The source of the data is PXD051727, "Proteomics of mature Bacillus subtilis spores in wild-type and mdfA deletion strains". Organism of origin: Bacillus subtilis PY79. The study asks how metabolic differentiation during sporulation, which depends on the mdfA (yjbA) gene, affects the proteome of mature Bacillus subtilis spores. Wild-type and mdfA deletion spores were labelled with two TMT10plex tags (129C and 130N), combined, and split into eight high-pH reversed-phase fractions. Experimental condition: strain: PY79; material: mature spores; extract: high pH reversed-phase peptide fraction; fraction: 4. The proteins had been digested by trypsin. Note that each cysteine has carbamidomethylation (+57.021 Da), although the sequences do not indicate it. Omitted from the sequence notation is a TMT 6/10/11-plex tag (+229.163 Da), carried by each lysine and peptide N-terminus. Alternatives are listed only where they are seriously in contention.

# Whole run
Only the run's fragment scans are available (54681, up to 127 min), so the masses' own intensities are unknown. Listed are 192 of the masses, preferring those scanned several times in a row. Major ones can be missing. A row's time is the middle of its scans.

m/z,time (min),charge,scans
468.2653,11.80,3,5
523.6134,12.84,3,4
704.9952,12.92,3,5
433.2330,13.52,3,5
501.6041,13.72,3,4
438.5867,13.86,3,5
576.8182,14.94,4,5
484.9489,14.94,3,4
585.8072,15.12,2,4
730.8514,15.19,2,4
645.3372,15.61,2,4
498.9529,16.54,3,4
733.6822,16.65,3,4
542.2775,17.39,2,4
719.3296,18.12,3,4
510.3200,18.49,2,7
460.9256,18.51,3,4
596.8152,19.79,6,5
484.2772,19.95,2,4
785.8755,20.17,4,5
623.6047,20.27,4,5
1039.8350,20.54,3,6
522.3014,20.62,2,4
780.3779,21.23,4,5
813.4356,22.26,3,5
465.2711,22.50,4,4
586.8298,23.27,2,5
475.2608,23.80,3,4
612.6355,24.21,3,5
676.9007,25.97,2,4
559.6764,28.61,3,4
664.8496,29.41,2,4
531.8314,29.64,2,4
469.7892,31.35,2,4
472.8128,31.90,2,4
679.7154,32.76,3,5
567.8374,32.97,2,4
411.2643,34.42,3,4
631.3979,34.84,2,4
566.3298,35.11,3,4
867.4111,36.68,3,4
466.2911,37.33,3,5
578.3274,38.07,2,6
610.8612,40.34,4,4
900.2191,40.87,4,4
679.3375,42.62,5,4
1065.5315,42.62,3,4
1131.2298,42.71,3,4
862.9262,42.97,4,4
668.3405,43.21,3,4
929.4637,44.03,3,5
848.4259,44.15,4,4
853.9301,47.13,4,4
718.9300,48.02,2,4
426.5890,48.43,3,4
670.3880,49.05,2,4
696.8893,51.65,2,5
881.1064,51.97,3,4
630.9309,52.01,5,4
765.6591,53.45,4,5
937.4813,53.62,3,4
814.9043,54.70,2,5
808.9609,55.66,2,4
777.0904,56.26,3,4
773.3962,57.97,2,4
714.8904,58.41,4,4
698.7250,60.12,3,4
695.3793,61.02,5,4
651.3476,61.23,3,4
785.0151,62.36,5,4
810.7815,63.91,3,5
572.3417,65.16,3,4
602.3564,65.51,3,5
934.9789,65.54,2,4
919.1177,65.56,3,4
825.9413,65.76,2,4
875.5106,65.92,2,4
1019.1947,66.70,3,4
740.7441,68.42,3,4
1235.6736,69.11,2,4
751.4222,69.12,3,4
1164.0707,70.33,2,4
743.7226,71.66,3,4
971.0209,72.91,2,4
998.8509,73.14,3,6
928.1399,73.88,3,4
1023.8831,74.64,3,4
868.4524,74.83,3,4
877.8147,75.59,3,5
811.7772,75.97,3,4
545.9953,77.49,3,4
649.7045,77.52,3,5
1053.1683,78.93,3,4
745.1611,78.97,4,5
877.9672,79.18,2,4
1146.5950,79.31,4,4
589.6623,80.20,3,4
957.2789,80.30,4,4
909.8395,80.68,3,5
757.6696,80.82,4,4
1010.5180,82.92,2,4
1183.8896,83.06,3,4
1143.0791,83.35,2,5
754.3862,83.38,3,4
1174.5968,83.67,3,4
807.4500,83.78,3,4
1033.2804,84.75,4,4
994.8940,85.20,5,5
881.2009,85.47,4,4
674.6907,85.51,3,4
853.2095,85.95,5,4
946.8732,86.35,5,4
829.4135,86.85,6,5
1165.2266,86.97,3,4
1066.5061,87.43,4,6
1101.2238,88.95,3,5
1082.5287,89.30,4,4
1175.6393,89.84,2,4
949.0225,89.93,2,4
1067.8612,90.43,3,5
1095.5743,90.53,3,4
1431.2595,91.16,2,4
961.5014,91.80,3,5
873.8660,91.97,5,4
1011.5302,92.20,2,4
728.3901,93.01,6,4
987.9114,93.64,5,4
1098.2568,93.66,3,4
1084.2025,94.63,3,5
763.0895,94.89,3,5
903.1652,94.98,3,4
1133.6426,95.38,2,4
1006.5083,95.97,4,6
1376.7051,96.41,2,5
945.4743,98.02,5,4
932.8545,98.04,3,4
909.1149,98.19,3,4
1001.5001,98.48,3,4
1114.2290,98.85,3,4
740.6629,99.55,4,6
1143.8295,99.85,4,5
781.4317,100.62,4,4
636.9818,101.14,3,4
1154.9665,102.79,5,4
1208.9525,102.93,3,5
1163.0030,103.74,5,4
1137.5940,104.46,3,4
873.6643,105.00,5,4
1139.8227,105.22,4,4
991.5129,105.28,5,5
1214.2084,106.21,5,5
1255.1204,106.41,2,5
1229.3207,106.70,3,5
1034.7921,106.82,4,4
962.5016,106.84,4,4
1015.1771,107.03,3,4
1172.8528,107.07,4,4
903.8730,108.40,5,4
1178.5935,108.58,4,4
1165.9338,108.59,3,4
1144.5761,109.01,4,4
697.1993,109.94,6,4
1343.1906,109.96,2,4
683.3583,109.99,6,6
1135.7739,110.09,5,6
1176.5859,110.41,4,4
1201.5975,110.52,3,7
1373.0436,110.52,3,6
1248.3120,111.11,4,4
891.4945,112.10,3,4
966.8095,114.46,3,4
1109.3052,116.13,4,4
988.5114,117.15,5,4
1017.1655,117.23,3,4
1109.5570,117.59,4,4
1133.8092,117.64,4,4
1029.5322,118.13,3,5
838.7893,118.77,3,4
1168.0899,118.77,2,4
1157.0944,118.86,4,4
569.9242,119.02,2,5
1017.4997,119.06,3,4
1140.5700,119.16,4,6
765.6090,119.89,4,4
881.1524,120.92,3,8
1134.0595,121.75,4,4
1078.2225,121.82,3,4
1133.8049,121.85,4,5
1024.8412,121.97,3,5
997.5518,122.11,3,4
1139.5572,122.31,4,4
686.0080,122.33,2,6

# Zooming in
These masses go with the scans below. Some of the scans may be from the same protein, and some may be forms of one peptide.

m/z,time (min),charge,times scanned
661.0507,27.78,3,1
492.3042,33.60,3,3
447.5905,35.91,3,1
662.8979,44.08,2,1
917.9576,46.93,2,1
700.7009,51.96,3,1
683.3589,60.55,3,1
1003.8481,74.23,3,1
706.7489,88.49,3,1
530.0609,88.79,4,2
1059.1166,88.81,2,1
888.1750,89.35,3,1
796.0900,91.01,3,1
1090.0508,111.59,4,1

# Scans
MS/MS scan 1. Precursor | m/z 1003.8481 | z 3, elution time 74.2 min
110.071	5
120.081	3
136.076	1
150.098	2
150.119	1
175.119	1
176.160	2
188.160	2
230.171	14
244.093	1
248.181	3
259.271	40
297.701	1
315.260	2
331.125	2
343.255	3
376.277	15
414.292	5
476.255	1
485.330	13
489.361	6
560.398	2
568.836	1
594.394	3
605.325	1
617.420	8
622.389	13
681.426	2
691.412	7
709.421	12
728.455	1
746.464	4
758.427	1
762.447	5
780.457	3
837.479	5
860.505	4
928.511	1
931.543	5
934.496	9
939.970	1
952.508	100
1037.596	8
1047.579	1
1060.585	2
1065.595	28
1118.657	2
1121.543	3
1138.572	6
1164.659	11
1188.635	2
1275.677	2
Fragment annotation: b(8) 952.508; b(9) 1065.595; y(1) 376.277; whole tag 230.171; b(3) 485.330; b(4) 622.389; b(5) 709.421; b(10) 1164.659; b(8)-H2O 934.496; y(4) 617.420; a(9) 1037.596; b(5)-H2O 691.412; y(2) 489.361; H immonium 110.071; b(6)-H2O 762.447; y(7) 931.543; b(7) 837.479; b(2) 414.292; y(5) 746.464; y(6) 860.505; F immonium 120.081; a(4) 594.394; b(6) 780.457; b(1) 343.255; y(3) 560.398; a(1) 315.260; a(5) 681.426; y(8) 1060.585; y(11) 1275.677; y(10) 1188.635; SAGD internal 331.125; b(9)-H2O 1047.579; y(5)-H2O 728.455; NE internal 244.093
Peptide: LAAHSAGDLVFFCNSGAEANEGAIK selected as M+2
Match confidence: about even, 60%
Could also be: LAAHSAGDLVFFCN[Deamidated]SGAEANEGAIK selected as M+1 (about even, 40%)
A deamidated peptide is hard to tell from a heavier isotope of the unmodified one.
Protein: Acetylornithine aminotransferase (argD, P36839)

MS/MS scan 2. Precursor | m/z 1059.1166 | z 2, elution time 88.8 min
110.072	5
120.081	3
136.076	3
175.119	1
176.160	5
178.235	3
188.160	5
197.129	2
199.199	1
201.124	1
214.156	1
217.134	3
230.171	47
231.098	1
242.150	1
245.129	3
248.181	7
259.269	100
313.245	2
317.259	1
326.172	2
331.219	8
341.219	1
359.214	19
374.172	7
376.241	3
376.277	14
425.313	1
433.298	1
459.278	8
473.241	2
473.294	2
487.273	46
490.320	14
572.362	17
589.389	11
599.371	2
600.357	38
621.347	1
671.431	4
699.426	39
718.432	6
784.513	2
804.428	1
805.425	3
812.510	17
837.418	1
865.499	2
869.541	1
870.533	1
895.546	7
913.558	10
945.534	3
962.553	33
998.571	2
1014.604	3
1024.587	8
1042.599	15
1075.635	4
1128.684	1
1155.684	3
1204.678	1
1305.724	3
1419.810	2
Fragment annotation: whole tag 230.171; b(2) 487.273; b(4) 699.426; b(3) 600.357; y(6) 962.553; b(1) 359.214; a(3) 572.362; b(5) 812.510; b(7) 1042.599; y(2) 490.320; y(1) 376.277; y(3) 589.389; b(6) 913.558; a(1) 331.219; a(2) 459.278; b(7)-H2O 1024.587; b(6)-H2O 895.546; PFE internal 374.172; y(4) 718.432; y(7) 1075.635; a(4) 671.431; b(8) 1155.684; PF internal 245.129; y(6)-NH3 945.534; PF-CO internal 217.134; a(7) 1014.604; y(9) 1305.724; F immonium 120.081; y(2)-NH3 473.294; y(5) 865.499; PFEV internal 473.241; a(5) 784.513; TE internal 231.098; y(8) 1204.678; QIV internal 341.219; QI internal 242.150; QI-CO internal 214.156
Peptide: EQIVITEIPFEVNK
Match confidence: almost certain, 99%
Protein: DNA topoisomerase 4 subunit A (parC, Q45066)

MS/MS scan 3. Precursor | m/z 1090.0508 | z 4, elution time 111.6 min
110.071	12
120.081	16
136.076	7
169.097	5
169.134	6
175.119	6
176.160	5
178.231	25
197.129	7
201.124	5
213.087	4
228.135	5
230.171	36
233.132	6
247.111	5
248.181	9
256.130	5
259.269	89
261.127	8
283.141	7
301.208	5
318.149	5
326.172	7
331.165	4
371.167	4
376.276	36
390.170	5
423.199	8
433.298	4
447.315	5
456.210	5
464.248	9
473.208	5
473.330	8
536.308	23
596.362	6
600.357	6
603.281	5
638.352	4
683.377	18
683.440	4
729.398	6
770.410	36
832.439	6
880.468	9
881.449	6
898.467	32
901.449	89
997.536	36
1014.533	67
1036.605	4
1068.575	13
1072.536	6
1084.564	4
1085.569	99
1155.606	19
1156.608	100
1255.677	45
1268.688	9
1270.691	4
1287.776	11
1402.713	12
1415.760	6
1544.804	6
Fragment annotation: b(10) 1156.608; b(9) 1085.569; b(7) 901.449; b(8) 1014.533; b(11) 1255.677; y(1) 376.276; y(4) 770.410; whole tag 230.171; y(6) 997.536; y(5) 898.467; y(2) 536.308; y(8) 1155.606; y(3) 683.377; F immonium 120.081; y(7) 1068.575; b(12) 1402.713; y(9) 1268.688; M[Oxidation]L internal 261.127; NPA internal 283.141; y(10) 1415.760; b(5) 729.398; y(11) 1544.804; y(5)-NH3 881.449; b(4) 600.357; M[Oxidation]L-CO internal 233.132; PASAE internal 456.210; TV internal 201.124; PAS internal 256.130; PASAEF internal 603.281; PA internal 169.097; M[Oxidation]LE internal 390.170; VM[Oxidation] internal 247.111; b(1) 301.208; AVM[Oxidation] internal 318.149; VQ internal 228.135
Peptide: ALGEEGDIAAVM[Oxidation]LETVQGEGGVNPASAEFLSAVQSFCK selected as M+1
Match confidence: highly likely, 90%
Could also be: ALGEEGDIAAVM[Oxidation]LETVQGEGGVN[Deamidated]PASAEFLSAVQSFCK (less likely, 10%)
A deamidated peptide is hard to tell from a heavier isotope of the unmodified one.
Protein: Acetylornithine aminotransferase (argD, P36839)

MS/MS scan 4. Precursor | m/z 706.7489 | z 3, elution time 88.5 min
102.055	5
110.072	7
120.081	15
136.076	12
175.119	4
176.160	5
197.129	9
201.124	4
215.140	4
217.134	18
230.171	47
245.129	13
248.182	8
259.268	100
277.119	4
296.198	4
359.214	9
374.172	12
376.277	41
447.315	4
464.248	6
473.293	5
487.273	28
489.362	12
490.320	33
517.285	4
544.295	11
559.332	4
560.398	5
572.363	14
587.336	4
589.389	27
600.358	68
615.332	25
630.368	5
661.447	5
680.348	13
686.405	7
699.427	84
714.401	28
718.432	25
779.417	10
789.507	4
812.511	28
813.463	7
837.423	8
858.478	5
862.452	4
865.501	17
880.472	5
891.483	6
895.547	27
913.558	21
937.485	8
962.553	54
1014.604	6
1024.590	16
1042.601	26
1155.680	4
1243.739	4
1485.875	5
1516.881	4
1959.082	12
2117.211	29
Fragment annotation: b(4) 699.427; b(3) 600.358; y(6) 962.553; whole tag 230.171; y(1) 376.277; y(2) 490.320; b(5) 812.511; b(2) 487.273; b(6)-H2O 895.547; y(3) 589.389; b(7) 1042.601; y(4) 718.432; b(6) 913.558; PF-CO internal 217.134; y(5) 865.501; b(7)-H2O 1024.590; F immonium 120.081; a(3) 572.363; PF internal 245.129; PFE internal 374.172; b(1) 359.214; IT-H2O internal 197.129; a(7) 1014.604; y(2)-NH3 473.293; E immonium 102.055; IT internal 215.140; FE internal 277.119; b(8) 1155.680
Peptide: EQIVITEIPFEVNK selected as M+1
Match confidence: almost certain, 99%
Protein: DNA topoisomerase 4 subunit A (parC, Q45066)

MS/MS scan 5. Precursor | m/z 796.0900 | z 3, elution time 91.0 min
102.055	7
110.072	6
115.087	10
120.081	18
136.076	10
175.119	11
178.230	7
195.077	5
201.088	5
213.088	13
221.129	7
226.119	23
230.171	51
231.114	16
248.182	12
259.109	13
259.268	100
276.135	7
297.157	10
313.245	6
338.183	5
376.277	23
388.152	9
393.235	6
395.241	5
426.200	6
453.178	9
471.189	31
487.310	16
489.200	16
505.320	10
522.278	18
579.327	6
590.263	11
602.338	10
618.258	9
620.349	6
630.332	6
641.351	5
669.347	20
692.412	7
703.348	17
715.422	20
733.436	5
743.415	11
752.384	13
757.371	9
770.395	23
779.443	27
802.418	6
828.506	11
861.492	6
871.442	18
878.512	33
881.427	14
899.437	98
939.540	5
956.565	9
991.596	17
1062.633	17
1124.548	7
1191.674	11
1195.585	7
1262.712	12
Fragment annotation: b(5) 899.437; whole tag 230.171; y(7) 878.512; y(6) 779.443; PQ internal 226.119; b(4) 770.395; b(3) 669.347; a(5) 871.442; F immonium 120.081; b(2) 522.278; y(8) 991.596; y(9) 1062.633; b(5)-H2O 881.427; b(4)-H2O 752.384; y(11) 1262.712; y(10) 1191.674; y(1) 175.119; Y immonium 136.076; PQA internal 297.157; b(8) 1195.585; E immonium 102.055; b(7) 1124.548; y(5) 692.412; EPQA internal 426.200; y(7)-NH3 861.492; y(4) 579.327; b(1) 393.235; y(2) 338.183; AE internal 201.088; a(3) 641.351
Peptide: YEFTEPQAEAIVSLQLYR
Match confidence: almost certain, 99%
Protein: DNA topoisomerase 4 subunit A (parC, Q45066)

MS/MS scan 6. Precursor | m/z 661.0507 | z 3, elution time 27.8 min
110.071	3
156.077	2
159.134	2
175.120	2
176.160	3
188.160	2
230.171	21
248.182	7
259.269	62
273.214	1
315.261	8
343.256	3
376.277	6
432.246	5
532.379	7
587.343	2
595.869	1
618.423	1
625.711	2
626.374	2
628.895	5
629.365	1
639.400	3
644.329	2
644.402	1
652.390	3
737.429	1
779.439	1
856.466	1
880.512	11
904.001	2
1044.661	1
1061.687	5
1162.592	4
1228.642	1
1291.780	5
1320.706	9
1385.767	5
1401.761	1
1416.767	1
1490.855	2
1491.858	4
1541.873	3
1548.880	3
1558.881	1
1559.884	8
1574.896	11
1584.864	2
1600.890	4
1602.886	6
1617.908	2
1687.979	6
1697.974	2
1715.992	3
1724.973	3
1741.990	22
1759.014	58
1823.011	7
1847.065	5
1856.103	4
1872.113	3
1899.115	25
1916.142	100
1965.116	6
Fragment annotation: whole tag 230.171; y(10)-CH4SO 1574.896; a(1) 315.261; y(2) 532.379; y(1) 376.277; y(7) 1291.780; y(5) 1061.687; b(9)-CH4SO 1385.767; y(9) 1491.858; b(10)-CH4SO 1541.873; b(1) 343.256; b(4)-CH4SO 626.374; y(6)++ 595.869; b(6)-CH4SO 856.466; y(9)-H2O++ 737.429; y(5)-NH3 1044.661
Peptide: LM[Oxidation]AETEKGDRK
Match confidence: highly likely, 90%
Protein: DNA topoisomerase 4 subunit A (parC, Q45066)

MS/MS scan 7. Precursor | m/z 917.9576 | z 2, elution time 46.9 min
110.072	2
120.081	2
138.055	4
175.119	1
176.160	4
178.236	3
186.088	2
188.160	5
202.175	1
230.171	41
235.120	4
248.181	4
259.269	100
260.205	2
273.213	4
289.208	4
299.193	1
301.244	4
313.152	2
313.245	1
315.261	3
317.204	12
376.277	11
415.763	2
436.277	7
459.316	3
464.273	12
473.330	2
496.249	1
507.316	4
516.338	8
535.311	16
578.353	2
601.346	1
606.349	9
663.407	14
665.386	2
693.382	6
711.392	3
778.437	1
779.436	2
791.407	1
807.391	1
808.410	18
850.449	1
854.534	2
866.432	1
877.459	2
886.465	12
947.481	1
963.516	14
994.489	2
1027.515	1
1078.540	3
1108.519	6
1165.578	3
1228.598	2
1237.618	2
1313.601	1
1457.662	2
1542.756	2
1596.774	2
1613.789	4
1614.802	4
Fragment annotation: whole tag 230.171; b(6) 808.410; b(3) 535.311; y(4)-CH4SO 663.407; y(7)-CH4SO 963.516; b(2) 464.273; b(1) 317.204; y(1) 376.277; b(4) 606.349; y(3)-CH4SO 516.338; a(2) 436.277; b(9) 1108.519; b(5) 693.382; a(3) 507.316; a(1) 289.208; y(8)-CH4SO 1078.540; y(2)-CH4SO 459.316; y(9)-CH4SO 1165.578; F immonium 120.081; a(4) 578.353; a(5) 665.386; y(7) 1027.515; y(5)-CH4SO 778.437
Peptide: SFAASN[Deamidated]GQDFGM[Oxidation]K
Match confidence: highly likely, 90%
Protein: DNA topoisomerase 4 subunit A (parC, Q45066)

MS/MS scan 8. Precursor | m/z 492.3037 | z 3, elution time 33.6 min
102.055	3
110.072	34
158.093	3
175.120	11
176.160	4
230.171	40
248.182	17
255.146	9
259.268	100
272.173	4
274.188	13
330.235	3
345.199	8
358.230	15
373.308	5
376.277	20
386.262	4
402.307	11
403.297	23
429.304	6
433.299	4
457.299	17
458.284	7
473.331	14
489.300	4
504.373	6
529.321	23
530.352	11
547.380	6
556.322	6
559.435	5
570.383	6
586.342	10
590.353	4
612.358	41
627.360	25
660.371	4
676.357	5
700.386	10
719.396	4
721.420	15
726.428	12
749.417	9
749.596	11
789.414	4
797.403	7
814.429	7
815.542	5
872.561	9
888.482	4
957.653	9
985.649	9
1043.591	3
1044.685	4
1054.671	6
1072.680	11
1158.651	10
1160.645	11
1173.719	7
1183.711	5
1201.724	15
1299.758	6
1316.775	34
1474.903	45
Fragment annotation: prec 1474.903; whole tag 230.171; b(7) 1201.724; y(2) 274.188; y(1) 175.120; b(6) 1072.680; b(4) 872.561; a(5) 957.653; b(5) 985.649; b(6)-H2O 1054.671; a(1) 559.435; b(7)-H2O 1183.711; b(3) 815.542; y(6) 660.371; y(8) 888.482; a(6) 1044.685; y(7) 789.414; E immonium 102.055; y(1)-NH3 158.093
Peptide: KVEGISEVR
Match confidence: highly likely, 90%
Protein: DNA topoisomerase 4 subunit A (parC, Q45066)

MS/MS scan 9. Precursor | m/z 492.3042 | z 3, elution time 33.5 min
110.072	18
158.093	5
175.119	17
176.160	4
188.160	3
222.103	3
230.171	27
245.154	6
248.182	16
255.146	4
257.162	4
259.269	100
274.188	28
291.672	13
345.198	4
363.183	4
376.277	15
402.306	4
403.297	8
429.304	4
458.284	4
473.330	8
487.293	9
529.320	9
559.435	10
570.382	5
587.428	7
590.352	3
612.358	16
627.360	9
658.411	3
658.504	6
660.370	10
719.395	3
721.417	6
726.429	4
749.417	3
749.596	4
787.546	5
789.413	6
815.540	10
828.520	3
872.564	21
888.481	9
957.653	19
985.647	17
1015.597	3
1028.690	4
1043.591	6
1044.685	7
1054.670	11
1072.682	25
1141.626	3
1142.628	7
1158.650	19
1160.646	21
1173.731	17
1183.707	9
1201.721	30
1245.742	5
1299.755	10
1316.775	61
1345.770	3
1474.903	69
The same precursor as scan 8 and at about the same time. The peaks in common include scan 8's b(5), b(6), b(7), y(1), y(2), y(6), y(7) and y(8).
Fragment annotation: prec 1474.903; b(7) 1201.721; y(2) 274.188; whole tag 230.171; b(6) 1072.682; b(4) 872.564; a(5) 957.653; a(7) 1173.731; y(1) 175.119; b(5) 985.647; b(6)-H2O 1054.670; y(6) 660.370; b(3) 815.540; a(1) 559.435; b(7)-H2O 1183.707; y(8) 888.481; b(1) 587.428; a(6) 1044.685; y(7) 789.413; a(2) 658.504; a(3) 787.546; y(1)-NH3 158.093; y(2)-NH3 257.162
Peptide: KVEGISEVR
Match confidence: almost certain, 99%
Protein: DNA topoisomerase 4 subunit A (parC, Q45066)

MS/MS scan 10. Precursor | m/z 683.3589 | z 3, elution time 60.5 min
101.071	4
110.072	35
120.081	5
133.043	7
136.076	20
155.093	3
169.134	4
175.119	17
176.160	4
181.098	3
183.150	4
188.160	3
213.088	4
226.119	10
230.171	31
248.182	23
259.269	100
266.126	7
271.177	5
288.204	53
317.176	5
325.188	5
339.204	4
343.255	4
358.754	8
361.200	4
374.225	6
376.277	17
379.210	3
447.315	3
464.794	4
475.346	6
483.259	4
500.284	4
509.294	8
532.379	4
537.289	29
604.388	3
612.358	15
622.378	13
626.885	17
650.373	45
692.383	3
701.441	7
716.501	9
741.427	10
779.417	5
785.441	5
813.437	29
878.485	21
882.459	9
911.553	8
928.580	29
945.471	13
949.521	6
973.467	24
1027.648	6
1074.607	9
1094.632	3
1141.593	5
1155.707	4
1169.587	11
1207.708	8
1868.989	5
Fragment annotation: y(2) 288.204; b(4) 650.373; H immonium 110.072; whole tag 230.171; b(3) 537.289; b(5) 813.437; b(6) 973.467; y(7) 878.485; Y immonium 136.076; y(1) 175.119; a(6) 945.471; a(4) 622.378; b(8) 1169.587; y(6) 741.427; y(9) 1074.607; a(3) 509.294; C(cam) immonium 133.043; HQ internal 266.126; b(2) 374.225; a(8) 1141.593; a(5) 785.441; y(2)-NH3 271.177; Q immonium 101.071; y(4) 500.284; QLP internal 339.204; PD internal 213.088; y(4)-NH3 483.259; HQL internal 379.210
Peptide: GSYIYCPVHQLPDIR selected as M+1
Match confidence: almost certain, 99%
Protein: DNA topoisomerase 4 subunit A (parC, Q45066)

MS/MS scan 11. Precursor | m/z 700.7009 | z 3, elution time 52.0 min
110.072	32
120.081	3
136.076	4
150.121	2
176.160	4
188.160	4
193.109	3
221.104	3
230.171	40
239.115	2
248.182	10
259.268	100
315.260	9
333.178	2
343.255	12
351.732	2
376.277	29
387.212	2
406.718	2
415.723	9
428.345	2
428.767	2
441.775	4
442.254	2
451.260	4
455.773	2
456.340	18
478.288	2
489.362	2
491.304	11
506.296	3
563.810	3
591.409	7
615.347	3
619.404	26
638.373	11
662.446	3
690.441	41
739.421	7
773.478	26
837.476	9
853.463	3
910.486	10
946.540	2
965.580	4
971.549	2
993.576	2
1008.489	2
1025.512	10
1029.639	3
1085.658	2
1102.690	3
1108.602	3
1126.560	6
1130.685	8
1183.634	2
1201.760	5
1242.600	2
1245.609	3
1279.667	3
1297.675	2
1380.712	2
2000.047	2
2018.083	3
Fragment annotation: b(4) 690.441; whole tag 230.171; H immonium 110.072; y(1) 376.277; b(5)-CH4SO 773.478; b(3) 619.404; b(2) 456.340; b(1) 343.255; y(3) 638.373; y(2) 491.304; y(6) 910.486; y(7) 1025.512; b(5) 837.476; a(1) 315.260; a(3) 591.409; y(4) 739.421; y(8) 1126.560; Y immonium 136.076; a(4) 662.446; F immonium 120.081; y(9)-H2O 1245.609; y(5) 853.463; HT-H2O internal 221.104; HT internal 239.115; b(10)-CH4SO 1297.675; a(2) 428.345; b(9)-CH4SO 1183.634; y(7)-NH3 1008.489
Peptide: ILYAM[Oxidation]HTDGNTFDK
Match confidence: almost certain, 99%
Protein: DNA topoisomerase 4 subunit A (parC, Q45066)

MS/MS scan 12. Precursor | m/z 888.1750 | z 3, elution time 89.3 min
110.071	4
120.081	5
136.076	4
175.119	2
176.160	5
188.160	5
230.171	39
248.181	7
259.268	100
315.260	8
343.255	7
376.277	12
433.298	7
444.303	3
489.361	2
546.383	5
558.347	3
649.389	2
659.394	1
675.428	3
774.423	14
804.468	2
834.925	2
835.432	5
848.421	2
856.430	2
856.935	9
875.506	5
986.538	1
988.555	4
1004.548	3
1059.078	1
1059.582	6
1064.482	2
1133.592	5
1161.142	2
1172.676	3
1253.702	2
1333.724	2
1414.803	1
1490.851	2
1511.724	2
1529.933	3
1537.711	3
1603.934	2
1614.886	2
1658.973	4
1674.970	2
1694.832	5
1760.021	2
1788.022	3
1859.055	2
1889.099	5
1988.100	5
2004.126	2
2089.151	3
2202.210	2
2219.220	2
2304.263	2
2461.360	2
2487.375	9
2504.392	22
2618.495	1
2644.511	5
Fragment annotation: whole tag 230.171; b(5) 774.423; y(1) 376.277; a(1) 315.260; y(2) 433.298; b(1) 343.255; b(8) 1059.582; y(3) 546.383; y(8) 1133.592; y(13) 1889.099; y(6) 875.506; b(14) 1988.100; b(11) 1658.973; b(7) 988.555; b(2) 444.303; b(10) 1529.933; y(7) 1004.548; b(12) 1788.022; b(9) 1172.676; y(4) 675.428; b(3) 558.347; y(16) 2219.220; y(14) 2004.126; b(13) 1859.055; y(10) 1603.934; y(11) 1674.970; y(5) 804.468; y(16)-NH3 2202.210; y(9) 1490.851; a(12) 1760.021; y(7)-H2O 986.538; b(4) 659.394; b(15)++ 1059.078
Peptide: LTNTDITALKEEAEELGK
Match confidence: almost certain, 99%
Protein: DNA topoisomerase 4 subunit A (parC, Q45066)

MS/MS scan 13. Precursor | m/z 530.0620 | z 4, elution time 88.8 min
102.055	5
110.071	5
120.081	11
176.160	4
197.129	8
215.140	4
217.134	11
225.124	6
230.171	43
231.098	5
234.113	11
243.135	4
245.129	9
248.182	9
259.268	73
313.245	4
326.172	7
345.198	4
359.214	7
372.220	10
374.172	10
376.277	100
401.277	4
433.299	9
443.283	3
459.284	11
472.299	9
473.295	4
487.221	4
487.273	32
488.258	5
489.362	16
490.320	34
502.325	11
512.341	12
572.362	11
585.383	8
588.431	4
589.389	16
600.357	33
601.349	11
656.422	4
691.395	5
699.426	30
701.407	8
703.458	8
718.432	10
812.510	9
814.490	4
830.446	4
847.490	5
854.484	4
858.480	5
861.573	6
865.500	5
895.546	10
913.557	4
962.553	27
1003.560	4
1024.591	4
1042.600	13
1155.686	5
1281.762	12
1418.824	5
The same neutral mass as scan 2, at another charge and at about the same time. Recurring here: scan 2's b(7), b(8), y(1), y(2), y(3), y(4), y(5) and y(6).
Fragment annotation: y(1) 376.277; whole tag 230.171; y(2) 490.320; b(3) 600.357; b(2) 487.273; b(4) 699.426; y(6) 962.553; y(3) 589.389; b(7) 1042.600; F immonium 120.081; a(3) 572.362; PF-CO internal 217.134; y(4) 718.432; PFE internal 374.172; b(6)-H2O 895.546; PF internal 245.129; b(5) 812.510; IT-H2O internal 197.129; y(4)-NH3 701.407; b(1) 359.214; EI-H2O internal 225.124; y(10) 1418.824; y(5) 865.500; TE internal 231.098; E immonium 102.055; y(5)-H2O 847.490; b(8) 1155.686; b(7)-H2O 1024.591; y(2)-NH3 473.295; IT internal 215.140; EI internal 243.135; b(6) 913.557
Peptide: EQIVITEIPFEVNK
Match confidence: almost certain, 99%
Protein: DNA topoisomerase 4 subunit A (parC, Q45066)

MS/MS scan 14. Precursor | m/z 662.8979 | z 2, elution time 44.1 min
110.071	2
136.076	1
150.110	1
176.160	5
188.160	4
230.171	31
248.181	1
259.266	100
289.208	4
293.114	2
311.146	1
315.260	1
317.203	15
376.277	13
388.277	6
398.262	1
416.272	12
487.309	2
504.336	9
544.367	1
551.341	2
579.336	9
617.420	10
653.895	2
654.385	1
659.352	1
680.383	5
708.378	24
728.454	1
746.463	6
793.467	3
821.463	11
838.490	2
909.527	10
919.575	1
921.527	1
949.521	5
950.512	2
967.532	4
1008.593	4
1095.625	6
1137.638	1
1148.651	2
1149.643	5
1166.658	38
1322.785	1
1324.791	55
Fragment annotation: prec 1324.791; whole tag 230.171; b(4) 708.378; b(1) 317.203; y(1) 376.277; b(2) 416.272; b(5) 821.463; y(5) 909.527; y(3) 617.420; b(3) 579.336; y(2) 504.336; y(4) 746.463; a(2) 388.277; b(6) 949.521; a(4) 680.383; a(1) 289.208; y(6) 1008.593; a(5) 793.467; a(3) 551.341; y(2)-NH3 487.309; prec-H2O++ 653.895; Y immonium 136.076; b(2)-H2O 398.262; a(6) 921.527; prec-NH3++ 654.385; y(4)-H2O 728.454
Peptide: SVYELQK
Match confidence: almost certain, 99%
Protein: DNA topoisomerase 4 subunit A (parC, Q45066)

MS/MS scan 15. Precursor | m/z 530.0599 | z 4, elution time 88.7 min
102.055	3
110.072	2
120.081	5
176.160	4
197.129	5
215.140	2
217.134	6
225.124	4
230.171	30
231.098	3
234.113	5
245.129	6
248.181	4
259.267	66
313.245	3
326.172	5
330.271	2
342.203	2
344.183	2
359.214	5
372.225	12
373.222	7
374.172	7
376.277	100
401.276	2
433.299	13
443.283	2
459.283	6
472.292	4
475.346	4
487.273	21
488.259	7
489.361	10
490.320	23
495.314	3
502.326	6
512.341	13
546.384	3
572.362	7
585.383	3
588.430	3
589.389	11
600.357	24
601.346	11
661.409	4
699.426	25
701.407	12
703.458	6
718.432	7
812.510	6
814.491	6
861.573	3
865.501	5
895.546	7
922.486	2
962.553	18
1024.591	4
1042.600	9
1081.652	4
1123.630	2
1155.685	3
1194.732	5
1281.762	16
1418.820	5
Same neutral mass as scan 2, in a different charge state and at about the same time. Shared peaks include that scan's b(7), b(8), y(1), y(2), y(3), y(4), y(5) and y(6).
Fragment annotation: y(1) 376.277; whole tag 230.171; b(4) 699.426; b(3) 600.357; y(2) 490.320; b(2) 487.273; y(6) 962.553; y(4)-NH3 701.407; y(3) 589.389; b(7) 1042.600; y(4) 718.432; a(3) 572.362; PFE internal 374.172; b(6)-H2O 895.546; PF-CO internal 217.134; PF internal 245.129; a(2) 459.283; b(5) 812.510; F immonium 120.081; b(1) 359.214; y(10) 1418.820; ITE-H2O internal 326.172; IT-H2O internal 197.129; y(5) 865.501; b(7)-H2O 1024.591; TE internal 231.098; b(8) 1155.685; E immonium 102.055; IT internal 215.140; ITE internal 344.183
Peptide: EQIVITEIPFEVNK
Match confidence: almost certain, 99%
Protein: DNA topoisomerase 4 subunit A (parC, Q45066)

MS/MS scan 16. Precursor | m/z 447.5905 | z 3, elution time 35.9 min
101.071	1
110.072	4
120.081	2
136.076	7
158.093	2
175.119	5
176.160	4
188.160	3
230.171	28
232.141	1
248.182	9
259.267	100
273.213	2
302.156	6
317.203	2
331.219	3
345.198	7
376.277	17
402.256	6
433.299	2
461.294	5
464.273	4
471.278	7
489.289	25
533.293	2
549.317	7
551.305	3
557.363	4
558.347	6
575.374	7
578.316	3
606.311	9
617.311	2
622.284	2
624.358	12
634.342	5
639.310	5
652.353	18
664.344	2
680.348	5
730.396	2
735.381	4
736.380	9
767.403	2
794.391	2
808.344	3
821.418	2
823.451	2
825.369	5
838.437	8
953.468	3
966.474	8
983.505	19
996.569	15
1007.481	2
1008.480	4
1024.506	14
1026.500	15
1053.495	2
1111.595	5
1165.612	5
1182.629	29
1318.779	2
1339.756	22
Fragment annotation: no ion series assigned
Peptide: unidentified

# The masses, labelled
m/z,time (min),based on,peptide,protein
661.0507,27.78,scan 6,LM[Oxidation]AETEKGDRK,parC
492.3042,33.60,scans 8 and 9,KVEGISEVR,parC
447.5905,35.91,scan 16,not assigned,-
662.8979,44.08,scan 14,SVYELQK,parC
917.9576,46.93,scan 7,SFAASN[Deamidated]GQDFGM[Oxidation]K,parC
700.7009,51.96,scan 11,ILYAM[Oxidation]HTDGNTFDK,parC
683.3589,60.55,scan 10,GSYIYCPVHQLPDIR selected as M+1,parC
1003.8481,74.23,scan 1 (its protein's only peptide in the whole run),LAAHSAGDLVFFCNSGAEANEGAIK selected as M+2 (uncertain),argD (rests on one peptide)
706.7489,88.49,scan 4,EQIVITEIPFEVNK selected as M+1,parC
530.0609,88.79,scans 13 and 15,EQIVITEIPFEVNK,parC
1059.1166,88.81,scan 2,EQIVITEIPFEVNK,parC
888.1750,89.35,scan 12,LTNTDITALKEEAEELGK,parC
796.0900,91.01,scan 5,YEFTEPQAEAIVSLQLYR,parC
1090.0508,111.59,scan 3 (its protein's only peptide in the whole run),ALGEEGDIAAVM[Oxidation]LETVQGEGGVNPASAEFLSAVQSFCK selected as M+1,argD (rests on one peptide)

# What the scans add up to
- Scans 1 and 3: 2 peptides of Acetylornithine aminotransferase (argD, P36839). These scans cover residues 80-104 and 162-199 of its 385 residues.
- Scans 2, 4, 5, 6, 7, 8, 9, 10, 11, 12, 13, 14 and 15: 9 peptides of DNA topoisomerase 4 subunit A (parC, Q45066). These scans cover residues 47-60, 255-268, 283-291, 364-370, 412-447, 522-534, 558-572 and 758-768 of its 806 residues.